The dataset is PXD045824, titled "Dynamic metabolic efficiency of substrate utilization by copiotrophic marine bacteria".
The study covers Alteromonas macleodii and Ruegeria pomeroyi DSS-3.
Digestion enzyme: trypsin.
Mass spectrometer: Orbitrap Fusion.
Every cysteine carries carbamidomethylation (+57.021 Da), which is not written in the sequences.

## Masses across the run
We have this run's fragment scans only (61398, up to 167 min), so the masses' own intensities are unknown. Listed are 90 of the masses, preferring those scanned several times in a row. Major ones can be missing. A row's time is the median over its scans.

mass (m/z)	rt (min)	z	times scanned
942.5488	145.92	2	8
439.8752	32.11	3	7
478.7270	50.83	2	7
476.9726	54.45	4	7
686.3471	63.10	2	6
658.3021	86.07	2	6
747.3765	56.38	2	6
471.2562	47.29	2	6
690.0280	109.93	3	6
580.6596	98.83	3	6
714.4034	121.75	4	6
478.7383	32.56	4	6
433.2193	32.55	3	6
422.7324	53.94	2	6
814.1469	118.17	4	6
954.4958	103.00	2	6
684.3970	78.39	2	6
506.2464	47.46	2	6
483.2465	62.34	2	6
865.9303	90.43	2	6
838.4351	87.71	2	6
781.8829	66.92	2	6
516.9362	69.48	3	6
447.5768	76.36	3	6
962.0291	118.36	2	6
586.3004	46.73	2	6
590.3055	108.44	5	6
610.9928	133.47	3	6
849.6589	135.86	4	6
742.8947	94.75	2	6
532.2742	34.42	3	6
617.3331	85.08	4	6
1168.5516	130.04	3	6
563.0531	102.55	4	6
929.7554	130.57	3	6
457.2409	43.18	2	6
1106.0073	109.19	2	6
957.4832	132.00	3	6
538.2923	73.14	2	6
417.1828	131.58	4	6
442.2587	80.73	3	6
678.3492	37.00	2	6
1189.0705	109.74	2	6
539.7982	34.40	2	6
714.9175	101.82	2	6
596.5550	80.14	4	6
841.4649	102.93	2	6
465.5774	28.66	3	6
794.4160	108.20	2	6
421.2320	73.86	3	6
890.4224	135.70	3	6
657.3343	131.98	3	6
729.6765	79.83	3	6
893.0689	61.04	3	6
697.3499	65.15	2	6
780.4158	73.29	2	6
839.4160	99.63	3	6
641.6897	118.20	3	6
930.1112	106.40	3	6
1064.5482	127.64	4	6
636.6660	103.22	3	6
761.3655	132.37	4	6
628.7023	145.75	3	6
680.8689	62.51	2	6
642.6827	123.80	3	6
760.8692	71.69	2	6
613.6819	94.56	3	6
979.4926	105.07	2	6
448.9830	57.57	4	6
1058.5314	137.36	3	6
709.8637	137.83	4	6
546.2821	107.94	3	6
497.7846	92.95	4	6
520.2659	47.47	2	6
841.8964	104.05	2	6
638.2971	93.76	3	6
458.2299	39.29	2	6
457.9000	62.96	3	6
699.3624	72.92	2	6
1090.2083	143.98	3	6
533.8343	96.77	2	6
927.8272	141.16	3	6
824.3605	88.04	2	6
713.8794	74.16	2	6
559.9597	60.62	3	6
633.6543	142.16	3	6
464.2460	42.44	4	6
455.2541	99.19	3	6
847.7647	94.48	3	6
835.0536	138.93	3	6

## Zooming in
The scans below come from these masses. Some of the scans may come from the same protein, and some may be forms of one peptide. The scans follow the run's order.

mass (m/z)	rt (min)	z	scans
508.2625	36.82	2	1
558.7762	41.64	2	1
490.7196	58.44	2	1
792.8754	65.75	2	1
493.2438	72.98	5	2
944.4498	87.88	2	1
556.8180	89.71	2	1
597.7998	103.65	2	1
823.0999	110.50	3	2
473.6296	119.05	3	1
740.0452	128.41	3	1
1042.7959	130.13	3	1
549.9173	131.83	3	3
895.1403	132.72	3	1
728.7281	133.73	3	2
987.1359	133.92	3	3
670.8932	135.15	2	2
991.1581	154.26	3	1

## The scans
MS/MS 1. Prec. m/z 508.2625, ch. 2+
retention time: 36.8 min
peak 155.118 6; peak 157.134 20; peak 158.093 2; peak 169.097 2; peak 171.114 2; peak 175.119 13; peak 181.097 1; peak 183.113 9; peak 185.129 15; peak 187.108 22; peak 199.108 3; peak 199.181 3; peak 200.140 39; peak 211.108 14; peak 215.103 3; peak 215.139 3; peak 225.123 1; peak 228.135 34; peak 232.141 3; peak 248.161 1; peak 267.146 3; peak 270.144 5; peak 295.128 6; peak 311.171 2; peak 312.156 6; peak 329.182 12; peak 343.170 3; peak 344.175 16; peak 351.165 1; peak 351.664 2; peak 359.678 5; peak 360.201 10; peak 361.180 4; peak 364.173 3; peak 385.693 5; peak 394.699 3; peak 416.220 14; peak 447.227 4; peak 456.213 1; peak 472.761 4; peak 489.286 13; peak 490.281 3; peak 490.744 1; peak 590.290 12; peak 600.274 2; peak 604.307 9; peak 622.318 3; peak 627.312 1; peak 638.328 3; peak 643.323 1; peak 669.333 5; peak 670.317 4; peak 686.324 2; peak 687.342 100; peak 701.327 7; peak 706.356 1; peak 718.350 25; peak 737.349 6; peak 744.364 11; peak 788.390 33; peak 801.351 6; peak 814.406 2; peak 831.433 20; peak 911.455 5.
Best match: NLTPTEQGR
Confidence: 99%
From: Transcriptional regulator, LysR family (SPO0870, Q5LV32)
Annotation:
158.093	y1-NH3
171.114	int. TP-CO
175.119	y1
181.097	int. TP-H2O
199.108	int. TP
200.140	a2
211.108	b2-NH3
215.139	int. LT
228.135	b2
232.141	y2
311.171	b3-H2O
312.156	b3-NH3
329.182	b3
343.170	y3-NH3
344.175	y6++
360.201	y3
385.693	y7-H2O++
394.699	y7++
456.213	int. PTEQ
590.290	y5
669.333	y6-H2O
670.317	y6-NH3
687.342	y6
788.390	y7

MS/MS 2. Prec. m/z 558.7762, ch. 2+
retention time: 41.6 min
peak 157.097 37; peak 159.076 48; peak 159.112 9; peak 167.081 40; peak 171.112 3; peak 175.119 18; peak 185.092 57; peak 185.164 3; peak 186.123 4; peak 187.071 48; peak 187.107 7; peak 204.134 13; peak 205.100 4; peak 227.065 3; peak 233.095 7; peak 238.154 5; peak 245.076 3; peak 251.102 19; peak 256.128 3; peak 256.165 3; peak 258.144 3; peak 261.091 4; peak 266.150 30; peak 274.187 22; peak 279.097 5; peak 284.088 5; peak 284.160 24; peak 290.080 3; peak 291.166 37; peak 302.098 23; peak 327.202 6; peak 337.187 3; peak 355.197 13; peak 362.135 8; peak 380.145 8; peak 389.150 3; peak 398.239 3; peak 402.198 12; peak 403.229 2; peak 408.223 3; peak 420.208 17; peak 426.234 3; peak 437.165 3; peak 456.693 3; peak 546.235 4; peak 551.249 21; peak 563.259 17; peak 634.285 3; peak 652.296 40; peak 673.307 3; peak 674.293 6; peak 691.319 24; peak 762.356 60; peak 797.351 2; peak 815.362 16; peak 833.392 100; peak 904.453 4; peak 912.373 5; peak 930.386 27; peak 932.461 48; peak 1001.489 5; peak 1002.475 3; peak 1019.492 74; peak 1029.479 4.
Best match: PSVAAQCEVR
Confidence: 99%
From: Phosphoserine phosphatase (serB-2, Q5LN59)
Annotation:
157.097	a2
159.112	int. SV-CO
167.081	b2-H2O
171.112	int. VA
175.119	y1
185.092	b2
187.107	int. SV
256.165	a3
258.144	int. SVA
266.150	b3-H2O
274.187	y2
284.160	b3
290.080	int. CE
327.202	a4
337.187	b4-H2O
355.197	b4
389.150	int. CEV
398.239	a5
403.229	y3
408.223	b5-H2O
426.234	b5
546.235	y4-NH3
563.259	y4
673.307	y5-H2O
674.293	y5-NH3
691.319	y5
762.356	y6
833.392	y7
932.461	y8
1001.489	y9-H2O
1002.475	y9-NH3
1019.492	y9

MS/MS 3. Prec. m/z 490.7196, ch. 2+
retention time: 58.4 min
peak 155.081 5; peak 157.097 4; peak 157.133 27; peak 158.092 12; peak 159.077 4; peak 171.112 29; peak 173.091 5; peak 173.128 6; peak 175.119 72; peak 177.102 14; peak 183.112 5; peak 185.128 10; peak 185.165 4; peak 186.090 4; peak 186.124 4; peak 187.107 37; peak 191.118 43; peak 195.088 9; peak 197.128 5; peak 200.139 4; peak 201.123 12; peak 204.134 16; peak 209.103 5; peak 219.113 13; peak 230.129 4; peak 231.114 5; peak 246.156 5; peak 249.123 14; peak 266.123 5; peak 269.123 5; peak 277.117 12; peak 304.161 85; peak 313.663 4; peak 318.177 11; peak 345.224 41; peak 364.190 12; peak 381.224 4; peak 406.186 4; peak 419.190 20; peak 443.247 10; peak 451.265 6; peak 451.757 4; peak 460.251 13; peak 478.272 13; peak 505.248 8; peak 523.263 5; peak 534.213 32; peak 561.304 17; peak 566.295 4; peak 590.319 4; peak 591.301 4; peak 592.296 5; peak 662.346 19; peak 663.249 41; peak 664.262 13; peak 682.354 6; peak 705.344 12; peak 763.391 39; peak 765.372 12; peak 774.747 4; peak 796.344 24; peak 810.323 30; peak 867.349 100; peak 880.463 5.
Best match: LGFEDDER
Confidence: 99%
From: GTP cyclohydrolase-2 (ribBA, Q5LMY5)
Annotation:
158.092	y1-NH3
171.112	b2
175.119	y1
249.123	int. FE-CO
277.117	int. FE
304.161	y2
318.177	b3
419.190	y3
534.213	y4
663.249	y5
810.323	y6
867.349	y7

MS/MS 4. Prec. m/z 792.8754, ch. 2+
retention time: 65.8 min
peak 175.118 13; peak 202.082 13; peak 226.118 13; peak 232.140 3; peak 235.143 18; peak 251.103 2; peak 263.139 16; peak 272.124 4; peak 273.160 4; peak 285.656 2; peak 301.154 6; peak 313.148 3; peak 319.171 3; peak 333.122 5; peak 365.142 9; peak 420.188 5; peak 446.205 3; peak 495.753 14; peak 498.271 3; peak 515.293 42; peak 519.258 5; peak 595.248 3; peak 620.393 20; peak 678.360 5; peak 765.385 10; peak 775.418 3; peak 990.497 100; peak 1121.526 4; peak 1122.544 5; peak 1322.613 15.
Best match: VYSNMPQSYPVSGR
Confidence: 99%
From: GAF domain-containing protein (SPO3802, Q5LLW9)
Annotation:
175.118	y1
202.082	int. SN
226.118	int. PQ
232.140	y2
235.143	a2
251.103	int. YS
263.139	b2
313.148	int. PQS
319.171	y3
333.122	int. SNM
365.142	int. YSN
446.205	b4-H2O
495.753	y9++
498.271	y5-NH3
515.293	y5
595.248	b5
678.360	y6
765.385	y7
990.497	y9
1121.526	y10
1322.613	y12

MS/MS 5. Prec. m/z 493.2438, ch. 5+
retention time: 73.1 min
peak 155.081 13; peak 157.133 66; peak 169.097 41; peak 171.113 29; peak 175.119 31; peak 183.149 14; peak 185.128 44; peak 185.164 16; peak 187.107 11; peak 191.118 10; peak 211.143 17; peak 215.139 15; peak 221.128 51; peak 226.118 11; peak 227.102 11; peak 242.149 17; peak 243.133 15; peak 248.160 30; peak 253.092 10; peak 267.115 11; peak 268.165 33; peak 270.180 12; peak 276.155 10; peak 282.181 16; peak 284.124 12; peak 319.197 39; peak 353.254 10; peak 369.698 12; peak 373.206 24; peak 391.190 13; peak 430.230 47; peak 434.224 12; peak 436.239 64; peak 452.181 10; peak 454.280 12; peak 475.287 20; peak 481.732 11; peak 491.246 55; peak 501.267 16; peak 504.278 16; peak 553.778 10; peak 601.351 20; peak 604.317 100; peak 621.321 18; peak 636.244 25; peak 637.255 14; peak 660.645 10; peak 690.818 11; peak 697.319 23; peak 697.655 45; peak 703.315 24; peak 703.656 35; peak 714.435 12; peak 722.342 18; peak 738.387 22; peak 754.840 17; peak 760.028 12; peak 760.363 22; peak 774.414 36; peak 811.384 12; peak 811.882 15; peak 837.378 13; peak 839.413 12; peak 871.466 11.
Best match: TFAADHGLTTIDHAQ(+0.98)AAPHLSER with an M+2 precursor
Confidence: 45%
Competing matches: TFAADHGLTTIDHAQAAPHLSER with an M+3 precursor 10%
The 1 Da shift has two readings: isotope or deamidation.
From: GTP cyclohydrolase-2 (ribBA, Q5LMY5), if the peptide is right
Annotation (first sequence):
175.119	y1
221.128	a2
369.698	y6++
504.278	y4
738.387	y6

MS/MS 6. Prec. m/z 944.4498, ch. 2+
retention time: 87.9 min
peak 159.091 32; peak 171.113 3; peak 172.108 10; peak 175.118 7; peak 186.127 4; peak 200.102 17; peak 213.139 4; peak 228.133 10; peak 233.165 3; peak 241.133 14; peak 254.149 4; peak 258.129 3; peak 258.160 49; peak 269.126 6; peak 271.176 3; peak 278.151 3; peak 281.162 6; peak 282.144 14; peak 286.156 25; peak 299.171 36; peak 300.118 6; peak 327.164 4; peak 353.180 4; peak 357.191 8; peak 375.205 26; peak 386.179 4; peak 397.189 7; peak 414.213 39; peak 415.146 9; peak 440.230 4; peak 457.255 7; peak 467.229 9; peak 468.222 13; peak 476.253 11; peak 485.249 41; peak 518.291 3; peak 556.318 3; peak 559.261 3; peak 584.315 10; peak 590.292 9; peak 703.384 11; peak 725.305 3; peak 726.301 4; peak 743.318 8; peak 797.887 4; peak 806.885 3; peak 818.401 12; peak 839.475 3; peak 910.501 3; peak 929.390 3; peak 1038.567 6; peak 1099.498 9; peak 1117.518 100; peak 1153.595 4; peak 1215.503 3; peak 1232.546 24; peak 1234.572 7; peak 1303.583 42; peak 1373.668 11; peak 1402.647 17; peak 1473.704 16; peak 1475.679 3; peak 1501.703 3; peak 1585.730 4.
Best match: WVQAVADPSDDLNTPMK with an M+1 precursor
Confidence: 99%
From: GTP cyclohydrolase-2 (ribBA, Q5LMY5)
Annotation:
159.091	imm. W
171.113	int. AV
172.108	int. QA-CO
200.102	int. QA
228.133	int. VQ
258.160	a2
278.151	y2
286.156	b2
299.171	int. VQA
300.118	int. DPS
375.205	y3
397.189	b3-NH3
414.213	b3
415.146	int. DPSD
457.255	a4
468.222	b4-NH3
476.253	y4
485.249	b4
559.261	y10++
584.315	b5
590.292	y5
703.384	y6
818.401	y7
1099.498	y10-H2O
1117.518	y10
1215.503	y11-NH3
1232.546	y11
1303.583	y12
1402.647	y13
1473.704	y14

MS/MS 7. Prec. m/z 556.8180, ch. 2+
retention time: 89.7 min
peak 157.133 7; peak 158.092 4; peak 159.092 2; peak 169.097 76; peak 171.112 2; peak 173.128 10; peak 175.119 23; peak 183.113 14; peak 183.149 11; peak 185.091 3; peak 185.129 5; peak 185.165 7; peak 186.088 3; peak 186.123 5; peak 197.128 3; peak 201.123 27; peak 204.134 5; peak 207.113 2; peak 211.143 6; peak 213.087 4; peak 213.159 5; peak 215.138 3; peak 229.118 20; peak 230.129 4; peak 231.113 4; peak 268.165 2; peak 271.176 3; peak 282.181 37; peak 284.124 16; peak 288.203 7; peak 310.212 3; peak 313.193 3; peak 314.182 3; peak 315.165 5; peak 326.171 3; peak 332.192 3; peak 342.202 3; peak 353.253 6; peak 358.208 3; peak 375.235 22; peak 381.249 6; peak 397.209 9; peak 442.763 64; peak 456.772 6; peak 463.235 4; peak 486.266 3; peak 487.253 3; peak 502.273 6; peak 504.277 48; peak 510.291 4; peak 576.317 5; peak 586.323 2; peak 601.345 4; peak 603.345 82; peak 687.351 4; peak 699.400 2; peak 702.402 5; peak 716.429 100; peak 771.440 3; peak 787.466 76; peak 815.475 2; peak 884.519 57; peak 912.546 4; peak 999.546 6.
Best match: LDPALVESLR
Confidence: 99%
From: Phosphoserine phosphatase (serB-2, Q5LN59)
Annotation:
157.133	int. AL-CO
158.092	y1-NH3
169.097	int. PA
175.119	y1
185.091	int. DP-CO
185.129	int. AL
185.165	int. LV-CO
201.123	a2
213.087	int. DP
213.159	int. LV
229.118	b2
271.176	y2-NH3
282.181	int. PAL
284.124	int. DPA
288.203	y2
326.171	b3
342.202	int. LVE
358.208	y3-NH3
375.235	y3
381.249	int. PALV
397.209	b4
442.763	y8++
486.266	y4-H2O
487.253	y4-NH3
504.277	y4
510.291	b5
586.323	y5-NH3
603.345	y5
699.400	y6-NH3
716.429	y6
787.466	y7
884.519	y8
999.546	y9

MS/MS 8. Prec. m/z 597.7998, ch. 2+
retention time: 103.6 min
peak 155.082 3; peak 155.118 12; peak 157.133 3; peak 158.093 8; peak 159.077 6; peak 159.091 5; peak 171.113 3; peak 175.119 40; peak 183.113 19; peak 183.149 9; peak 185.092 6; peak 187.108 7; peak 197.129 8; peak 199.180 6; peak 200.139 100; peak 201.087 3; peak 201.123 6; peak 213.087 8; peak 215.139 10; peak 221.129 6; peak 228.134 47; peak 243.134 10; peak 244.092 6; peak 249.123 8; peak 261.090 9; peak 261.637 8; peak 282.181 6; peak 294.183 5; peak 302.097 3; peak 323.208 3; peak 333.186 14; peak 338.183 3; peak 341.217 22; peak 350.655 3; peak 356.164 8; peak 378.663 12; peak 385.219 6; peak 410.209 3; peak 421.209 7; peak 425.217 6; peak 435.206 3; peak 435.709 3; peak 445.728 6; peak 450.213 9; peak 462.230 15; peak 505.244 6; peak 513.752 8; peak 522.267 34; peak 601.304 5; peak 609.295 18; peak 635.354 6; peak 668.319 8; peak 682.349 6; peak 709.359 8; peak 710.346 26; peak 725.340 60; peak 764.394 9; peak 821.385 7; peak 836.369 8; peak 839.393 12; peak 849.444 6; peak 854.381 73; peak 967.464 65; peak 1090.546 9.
Best match: NLLEGAFSGMR
Confidence: 99%
From: DNA-binding response regulator, LuxR family (SPO2369, Q5LQW4)
Annotation:
158.093	y1-NH3
175.119	y1
200.139	a2
215.139	int. LE-CO
228.134	b2
243.134	int. LE
323.208	b3-H2O
341.217	b3
450.213	y4
668.319	y6
725.340	y7
836.369	y8-H2O
854.381	y8
967.464	y9

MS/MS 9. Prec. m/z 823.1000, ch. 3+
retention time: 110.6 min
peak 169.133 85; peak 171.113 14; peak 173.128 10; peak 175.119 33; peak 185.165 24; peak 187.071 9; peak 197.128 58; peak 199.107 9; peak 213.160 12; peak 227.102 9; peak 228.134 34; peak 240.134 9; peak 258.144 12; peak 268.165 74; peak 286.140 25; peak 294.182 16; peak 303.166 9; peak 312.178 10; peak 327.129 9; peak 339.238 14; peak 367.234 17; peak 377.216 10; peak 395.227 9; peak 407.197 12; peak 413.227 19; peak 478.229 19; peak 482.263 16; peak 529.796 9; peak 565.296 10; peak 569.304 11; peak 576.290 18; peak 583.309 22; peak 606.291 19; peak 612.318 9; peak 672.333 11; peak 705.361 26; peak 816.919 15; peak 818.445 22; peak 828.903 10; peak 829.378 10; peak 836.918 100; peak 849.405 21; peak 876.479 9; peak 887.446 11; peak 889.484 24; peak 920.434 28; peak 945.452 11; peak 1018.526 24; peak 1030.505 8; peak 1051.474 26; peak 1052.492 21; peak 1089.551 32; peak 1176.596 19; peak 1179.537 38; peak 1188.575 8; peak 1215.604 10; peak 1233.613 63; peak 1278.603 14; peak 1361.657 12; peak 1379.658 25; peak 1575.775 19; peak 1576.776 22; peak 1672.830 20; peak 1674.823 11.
Best match: LVPVAVDTPPVTVQMACLYTHR
Confidence: 99%
From: Transcriptional regulator, LysR family (SPO0870, Q5LV32)
Annotation:
175.119	y1
185.165	a2
213.160	b2
268.165	int. PVA
294.182	int. PPV
312.178	y2
367.234	int. VPVA
395.227	int. TPPV
413.227	y3
482.263	int. PVAVD
576.290	y4
583.309	int. PVAVDT
836.918	y14++
849.405	y6
887.446	y15++
920.434	y7
1051.474	y8
1179.537	y9
1278.603	y10
1361.657	y11-H2O
1379.658	y11
1575.775	y13
1576.776	y13 13C
1672.830	y14
Looks chimeric with: ADVQGSAEAIVQAMEK (2+, m/z 823.91): b2 187.071, b3 286.140, y3 407.197, y4 478.229, y5 606.291, y6 705.361, y7 818.445, y8 889.484, y9 1018.526, y11 1176.596, y12 1233.613

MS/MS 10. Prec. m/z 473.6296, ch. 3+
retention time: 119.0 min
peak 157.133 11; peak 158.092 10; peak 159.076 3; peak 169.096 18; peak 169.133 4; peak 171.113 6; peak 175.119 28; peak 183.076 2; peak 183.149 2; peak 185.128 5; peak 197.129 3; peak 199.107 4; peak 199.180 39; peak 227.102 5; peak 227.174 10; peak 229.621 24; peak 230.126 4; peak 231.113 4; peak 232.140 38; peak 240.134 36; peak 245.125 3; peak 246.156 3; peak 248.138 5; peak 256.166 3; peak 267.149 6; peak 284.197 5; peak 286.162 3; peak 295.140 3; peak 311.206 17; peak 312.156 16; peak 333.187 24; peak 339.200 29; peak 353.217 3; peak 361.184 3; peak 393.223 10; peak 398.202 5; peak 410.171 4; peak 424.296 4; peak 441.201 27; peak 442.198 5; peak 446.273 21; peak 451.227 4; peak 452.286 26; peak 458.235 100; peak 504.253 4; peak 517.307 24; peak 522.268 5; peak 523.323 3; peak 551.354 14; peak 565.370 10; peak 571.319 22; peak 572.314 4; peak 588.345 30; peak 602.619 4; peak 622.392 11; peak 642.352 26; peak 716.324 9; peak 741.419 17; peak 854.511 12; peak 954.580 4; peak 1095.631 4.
Best match: LLPAAVLVALPEGR
Confidence: 99%
From: GTP cyclohydrolase-2 (ribBA, Q5LMY5)
Annotation:
157.133	int. AL-CO
158.092	y1-NH3
169.096	int. PA
171.113	int. AV
175.119	y1
185.128	int. AL
199.107	int. PE-CO
199.180	a2
227.102	int. PE
227.174	b2
229.621	y4++
232.140	y2
240.134	int. PAA
284.197	int. AVL
286.162	y5++
339.200	int. PAAV
353.217	int. LPAA
361.184	y3
452.286	int. PAAVL
458.235	y4
551.354	int. PAAVLV
565.370	b6
571.319	y5
588.345	y12-NH3++
642.352	y6
741.419	y7
854.511	y8
Looks chimeric with: QFPVDEIAALASR (3+, m/z 472.92): y3 333.187, y4 446.273, y5 517.307, b6 716.324

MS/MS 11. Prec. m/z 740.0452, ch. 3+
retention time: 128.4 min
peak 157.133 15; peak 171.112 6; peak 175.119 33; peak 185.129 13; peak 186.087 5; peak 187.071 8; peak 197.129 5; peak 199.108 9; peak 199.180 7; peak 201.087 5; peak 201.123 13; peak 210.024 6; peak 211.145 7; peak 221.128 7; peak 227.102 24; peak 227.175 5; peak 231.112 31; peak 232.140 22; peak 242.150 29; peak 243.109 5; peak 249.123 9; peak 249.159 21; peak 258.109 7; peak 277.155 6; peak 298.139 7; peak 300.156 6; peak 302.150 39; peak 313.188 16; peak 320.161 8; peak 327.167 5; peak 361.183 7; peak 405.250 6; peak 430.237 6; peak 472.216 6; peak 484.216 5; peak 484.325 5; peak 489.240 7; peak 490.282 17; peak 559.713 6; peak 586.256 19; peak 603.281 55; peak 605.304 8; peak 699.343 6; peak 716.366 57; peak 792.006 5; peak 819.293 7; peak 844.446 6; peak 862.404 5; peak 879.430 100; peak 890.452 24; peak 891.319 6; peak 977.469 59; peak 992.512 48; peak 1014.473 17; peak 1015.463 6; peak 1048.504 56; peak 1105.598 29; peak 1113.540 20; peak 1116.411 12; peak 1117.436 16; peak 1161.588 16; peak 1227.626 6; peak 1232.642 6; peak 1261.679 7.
Best match: GALAQMGAEGAGVLLYLNQEGR
Confidence: 99%
From: GTP cyclohydrolase-2 (ribBA, Q5LMY5)
Annotation:
157.133	int. AL-CO
175.119	y1
185.129	int. AL
186.087	int. GAG
187.071	int. EG
199.180	int. LL-CO
201.087	int. AE
227.175	int. LL
232.140	y2
242.150	b3
243.109	int. NQ
249.159	int. LY-CO
258.109	int. QE
277.155	int. LY
302.150	y5++
313.188	b4
361.183	y3
472.216	y4-NH3
489.240	y4
586.256	y5-NH3
603.281	y5
699.343	y6-NH3
716.366	y6
862.404	y7-NH3
879.430	y7
992.512	y8
1014.473	b12
1105.598	y9
1113.540	b13
1261.679	y11

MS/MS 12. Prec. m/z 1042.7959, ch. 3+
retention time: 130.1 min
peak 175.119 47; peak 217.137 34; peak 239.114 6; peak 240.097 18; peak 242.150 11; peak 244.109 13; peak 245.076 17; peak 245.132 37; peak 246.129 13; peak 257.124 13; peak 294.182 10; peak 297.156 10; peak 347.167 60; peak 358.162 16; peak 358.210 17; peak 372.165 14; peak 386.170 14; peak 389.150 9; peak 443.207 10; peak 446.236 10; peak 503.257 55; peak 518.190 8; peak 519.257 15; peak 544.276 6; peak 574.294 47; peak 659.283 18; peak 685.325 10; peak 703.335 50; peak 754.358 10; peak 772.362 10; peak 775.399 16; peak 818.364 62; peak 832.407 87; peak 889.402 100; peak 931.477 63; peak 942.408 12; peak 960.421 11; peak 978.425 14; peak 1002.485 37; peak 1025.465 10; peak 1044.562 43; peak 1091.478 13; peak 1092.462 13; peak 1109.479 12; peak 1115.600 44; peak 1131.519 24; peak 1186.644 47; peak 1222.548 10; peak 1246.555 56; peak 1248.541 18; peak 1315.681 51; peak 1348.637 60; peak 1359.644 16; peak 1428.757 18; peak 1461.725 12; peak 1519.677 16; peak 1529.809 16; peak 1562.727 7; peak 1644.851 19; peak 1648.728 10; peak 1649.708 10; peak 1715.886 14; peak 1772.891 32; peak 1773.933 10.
Best match: MLLADMDSTMIQQECIDELADEAGVGDR
Confidence: 99%
From: Phosphoserine phosphatase (serB-2, Q5LN59)
Annotation:
175.119	y1
217.137	a2
242.150	int. IQ
245.076	int. DE
245.132	b2
257.124	int. QQ
347.167	y3
358.162	int. IDE
386.170	int. QQE
389.150	int. CID
446.236	y4
503.257	y5
518.190	int. ECID
544.276	b5
574.294	y6
685.325	y7-H2O
703.335	y7
818.364	y8
889.402	y9
960.421	b9-H2O
978.425	b9
1002.485	y10
1109.479	b10
1131.519	y11
1222.548	b11
1246.555	y12
1359.644	y13
1519.677	y14
1648.728	y15

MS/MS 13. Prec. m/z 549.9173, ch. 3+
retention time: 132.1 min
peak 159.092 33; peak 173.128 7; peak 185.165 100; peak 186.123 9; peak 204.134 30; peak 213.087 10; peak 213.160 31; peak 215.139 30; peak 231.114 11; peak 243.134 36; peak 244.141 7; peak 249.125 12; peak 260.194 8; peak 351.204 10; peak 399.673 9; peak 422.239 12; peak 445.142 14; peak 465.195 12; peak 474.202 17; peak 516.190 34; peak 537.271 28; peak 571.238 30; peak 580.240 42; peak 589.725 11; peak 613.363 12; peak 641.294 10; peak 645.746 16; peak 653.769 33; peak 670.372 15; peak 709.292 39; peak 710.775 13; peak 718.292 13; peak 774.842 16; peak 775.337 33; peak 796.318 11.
Best match: unassigned

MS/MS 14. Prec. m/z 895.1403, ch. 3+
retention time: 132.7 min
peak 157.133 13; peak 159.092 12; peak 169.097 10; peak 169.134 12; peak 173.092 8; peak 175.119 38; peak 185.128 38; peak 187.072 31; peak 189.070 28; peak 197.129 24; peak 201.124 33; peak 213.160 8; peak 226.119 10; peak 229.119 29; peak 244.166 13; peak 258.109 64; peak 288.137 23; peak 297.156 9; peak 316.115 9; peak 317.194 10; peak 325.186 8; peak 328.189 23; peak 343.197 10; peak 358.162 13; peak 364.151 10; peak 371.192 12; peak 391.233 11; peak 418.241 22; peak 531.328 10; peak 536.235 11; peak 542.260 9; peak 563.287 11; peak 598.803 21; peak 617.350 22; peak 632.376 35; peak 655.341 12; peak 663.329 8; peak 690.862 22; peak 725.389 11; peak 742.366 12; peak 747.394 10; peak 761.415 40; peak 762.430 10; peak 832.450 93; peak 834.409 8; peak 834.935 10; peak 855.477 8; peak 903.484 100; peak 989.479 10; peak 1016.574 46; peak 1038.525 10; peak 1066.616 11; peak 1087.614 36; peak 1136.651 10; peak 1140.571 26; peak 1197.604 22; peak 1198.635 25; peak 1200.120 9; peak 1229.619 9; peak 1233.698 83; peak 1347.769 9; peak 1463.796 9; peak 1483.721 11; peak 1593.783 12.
Best match: MGVPVVLRDEGGDSALALAAETLTAAR
Confidence: 99%
From: GTP cyclohydrolase-2 (ribBA, Q5LMY5)
Annotation:
157.133	int. AL-CO
169.134	int. VP-CO
173.092	int. TA
175.119	y1
185.128	int. AL
187.072	int. EG
189.070	b2
197.129	int. VP
213.160	int. VL
288.137	b3
317.194	y3
343.197	int. SALA
418.241	y4
531.328	y5
632.376	y6
663.329	b13++
742.366	b15++
761.415	y7
832.450	y8
834.409	b17++
903.484	y9
1016.574	y10
1087.614	y11
1198.635	y24++
1483.721	b15

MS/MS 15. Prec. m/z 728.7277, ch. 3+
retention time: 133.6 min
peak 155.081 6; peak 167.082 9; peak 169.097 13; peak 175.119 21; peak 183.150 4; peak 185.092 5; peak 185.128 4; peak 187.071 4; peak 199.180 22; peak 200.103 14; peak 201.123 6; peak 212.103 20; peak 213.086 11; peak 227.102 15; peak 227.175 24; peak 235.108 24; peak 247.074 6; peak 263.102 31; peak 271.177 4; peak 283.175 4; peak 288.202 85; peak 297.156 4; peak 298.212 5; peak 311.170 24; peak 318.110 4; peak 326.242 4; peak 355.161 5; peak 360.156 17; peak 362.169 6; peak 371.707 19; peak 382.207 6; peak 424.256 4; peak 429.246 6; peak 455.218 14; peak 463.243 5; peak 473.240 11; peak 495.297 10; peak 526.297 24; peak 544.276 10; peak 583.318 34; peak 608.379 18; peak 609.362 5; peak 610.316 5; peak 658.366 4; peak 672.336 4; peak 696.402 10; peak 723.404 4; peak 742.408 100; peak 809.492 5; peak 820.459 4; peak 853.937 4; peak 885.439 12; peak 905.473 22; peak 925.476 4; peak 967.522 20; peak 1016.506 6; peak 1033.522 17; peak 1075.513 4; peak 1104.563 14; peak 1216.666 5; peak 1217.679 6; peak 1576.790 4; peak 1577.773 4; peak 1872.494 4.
Best match: LLAPNVPDFLAQYPEIDIR
Confidence: 99%
From: Transcriptional regulator, LysR family (SPO0870, Q5LV32)
Annotation:
169.097	int. AP
175.119	y1
185.092	int. PD-CO
185.128	int. LA
199.180	a2
200.103	int. AQ
212.103	int. PN
213.086	int. PD
227.102	int. PE
227.175	b2
235.108	int. DF-CO
263.102	int. DF
271.177	y2-NH3
288.202	y2
298.212	b3
311.170	int. PNV
360.156	int. PDF
371.707	y6++
382.207	int. APNV
473.240	int. PDFL
544.276	y9-NH3++
608.379	b6
672.336	int. PDFLAQ
742.408	y6
820.459	b8
905.473	y7
967.522	b9
1016.506	y8-NH3
1033.522	y8
1104.563	y9
1576.790	y13

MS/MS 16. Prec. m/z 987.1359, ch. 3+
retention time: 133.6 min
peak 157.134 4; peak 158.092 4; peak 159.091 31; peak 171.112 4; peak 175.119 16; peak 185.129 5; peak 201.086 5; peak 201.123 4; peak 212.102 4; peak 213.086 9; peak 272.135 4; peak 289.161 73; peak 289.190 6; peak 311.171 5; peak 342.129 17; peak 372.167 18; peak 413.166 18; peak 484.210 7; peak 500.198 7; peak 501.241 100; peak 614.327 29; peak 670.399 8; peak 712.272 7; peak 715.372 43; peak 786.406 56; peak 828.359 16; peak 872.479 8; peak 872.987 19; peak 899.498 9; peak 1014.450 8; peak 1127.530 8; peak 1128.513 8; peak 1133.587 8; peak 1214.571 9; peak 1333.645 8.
Best match: NAWGGGDAVWLSPDEAAEFSLATLPDNR
Confidence: 90%
From: Phosphoserine phosphatase (serB-2, Q5LN59)
Annotation:
157.134	int. LA-CO
158.092	a2
159.091	imm. W
171.112	int. AV
175.119	y1
185.129	int. LA
201.086	int. EA
201.123	int. LS
213.086	int. PD
272.135	y2-NH3
289.161	y2
342.129	int. PDE
372.167	b3
413.166	int. PDEA
484.210	y4-NH3
501.241	y4
614.327	y5
712.272	b8-NH3
715.372	y6
786.406	y7
828.359	b9
899.498	y8
1014.450	b10
1127.530	b11
1133.587	y10
1214.571	b12

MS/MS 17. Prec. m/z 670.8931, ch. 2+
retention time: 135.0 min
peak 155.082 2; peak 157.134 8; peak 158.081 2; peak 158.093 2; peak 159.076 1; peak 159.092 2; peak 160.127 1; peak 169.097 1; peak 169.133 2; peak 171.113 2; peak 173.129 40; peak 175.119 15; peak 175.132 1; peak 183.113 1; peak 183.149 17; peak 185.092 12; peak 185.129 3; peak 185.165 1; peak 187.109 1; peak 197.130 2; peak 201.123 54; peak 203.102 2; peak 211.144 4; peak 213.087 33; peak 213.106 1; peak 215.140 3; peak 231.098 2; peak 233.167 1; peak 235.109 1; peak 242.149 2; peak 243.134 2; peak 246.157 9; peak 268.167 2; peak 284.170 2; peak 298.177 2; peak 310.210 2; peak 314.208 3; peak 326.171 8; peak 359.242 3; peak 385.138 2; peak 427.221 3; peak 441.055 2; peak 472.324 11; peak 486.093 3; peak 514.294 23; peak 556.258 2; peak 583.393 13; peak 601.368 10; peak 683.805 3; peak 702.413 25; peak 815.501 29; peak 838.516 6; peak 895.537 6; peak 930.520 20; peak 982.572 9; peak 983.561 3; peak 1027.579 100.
Best match: SLIPDITELLAR
Confidence: 99%
From: GTP cyclohydrolase-2 (ribBA, Q5LMY5)
Annotation:
157.134	int. LA-CO
158.093	y1-NH3
173.129	a2
175.119	y1
183.113	b2-H2O
183.149	int. IP-CO
185.092	int. PD-CO
185.129	int. LA
197.130	int. IT-H2O
201.123	b2
203.102	int. TE-CO
211.144	int. IP
213.087	int. PD
215.140	int. IT
231.098	int. TE
243.134	int. EL
246.157	y2
314.208	b3
326.171	int. IPD
359.242	y3
427.221	int. PDIT
472.324	y4
514.294	y9++
556.258	int. PDITE
601.368	y5
702.413	y6
815.501	y7
930.520	y8
1027.579	y9

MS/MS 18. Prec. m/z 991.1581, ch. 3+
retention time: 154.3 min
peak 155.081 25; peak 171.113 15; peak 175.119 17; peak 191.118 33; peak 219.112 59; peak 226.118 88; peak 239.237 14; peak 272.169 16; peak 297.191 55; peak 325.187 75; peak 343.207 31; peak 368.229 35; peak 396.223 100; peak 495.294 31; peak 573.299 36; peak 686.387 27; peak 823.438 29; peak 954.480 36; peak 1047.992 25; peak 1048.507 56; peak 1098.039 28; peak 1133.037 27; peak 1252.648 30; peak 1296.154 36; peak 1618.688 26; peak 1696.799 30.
Best match: AFYPGAVAVLDAVDEAEAQVMHLTEAPR with an M+1 precursor
Confidence: 90%
From: Transcriptional regulator, LysR family (SPO0870, Q5LV32)
Annotation:
175.119	y1
191.118	a2
219.112	b2
226.118	int. PGA
272.169	y2
325.187	int. PGAV
343.207	y3
396.223	int. PGAVA
495.294	int. PGAVAV
573.299	y5
686.387	y6
823.438	y7
954.480	y8
1047.992	y19++
1252.648	y11
1696.799	y15

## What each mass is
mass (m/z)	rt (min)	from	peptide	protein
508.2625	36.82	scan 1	NLTPTEQGR	Transcriptional regulator, LysR family (Q5LV32)
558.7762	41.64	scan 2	PSVAAQCEVR	serB-2
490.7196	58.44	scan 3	LGFEDDER	ribBA
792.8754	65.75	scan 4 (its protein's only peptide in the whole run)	VYSNMPQSYPVSGR	GAF domain-containing protein (Q5LLW9) (rests on one peptide)
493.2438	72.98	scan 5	TFAADHGLTTIDHAQ(+0.98)AAPHLSER with an M+2 precursor (only a guess)	ribBA, if the peptide is right
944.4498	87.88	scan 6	WVQAVADPSDDLNTPMK with an M+1 precursor	ribBA
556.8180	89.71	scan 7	LDPALVESLR	serB-2
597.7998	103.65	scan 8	NLLEGAFSGMR	DNA-binding response regulator, LuxR family (Q5LQW4)
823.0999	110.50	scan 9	LVPVAVDTPPVTVQMACLYTHR	Transcriptional regulator, LysR family (Q5LV32)
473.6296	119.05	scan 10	LLPAAVLVALPEGR	ribBA
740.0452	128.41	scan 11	GALAQMGAEGAGVLLYLNQEGR	ribBA
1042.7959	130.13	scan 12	MLLADMDSTMIQQECIDELADEAGVGDR	serB-2
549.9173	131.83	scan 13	unknown	-
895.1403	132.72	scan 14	MGVPVVLRDEGGDSALALAAETLTAAR	ribBA
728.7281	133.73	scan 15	LLAPNVPDFLAQYPEIDIR	Transcriptional regulator, LysR family (Q5LV32)
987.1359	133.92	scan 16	NAWGGGDAVWLSPDEAAEFSLATLPDNR	serB-2
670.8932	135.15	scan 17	SLIPDITELLAR	ribBA
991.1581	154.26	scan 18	AFYPGAVAVLDAVDEAEAQVMHLTEAPR with an M+1 precursor	Transcriptional regulator, LysR family (Q5LV32)

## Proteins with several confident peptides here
- Scans 1, 9, 15 and 18: 4 peptides of Transcriptional regulator, LysR family (SPO0870, Q5LV32). These scans cover residues 55-91, 106-124 and 256-277 of its 307 residues.
- Scans 2, 7, 12 and 16: 4 peptides of Phosphoserine phosphatase (serB-2, Q5LN59). These scans cover residues 25-62, 88-115 and 270-279 of its 302 residues.
- Scans 3, 6, 10, 11, 14 and 17: 6 peptides of GTP cyclohydrolase-2 (ribBA, Q5LMY5). These scans cover residues 2-13, 20-46, 90-106, 132-145, 242-263 and 290-297 of its 363 residues. Scan 5 may belong here too.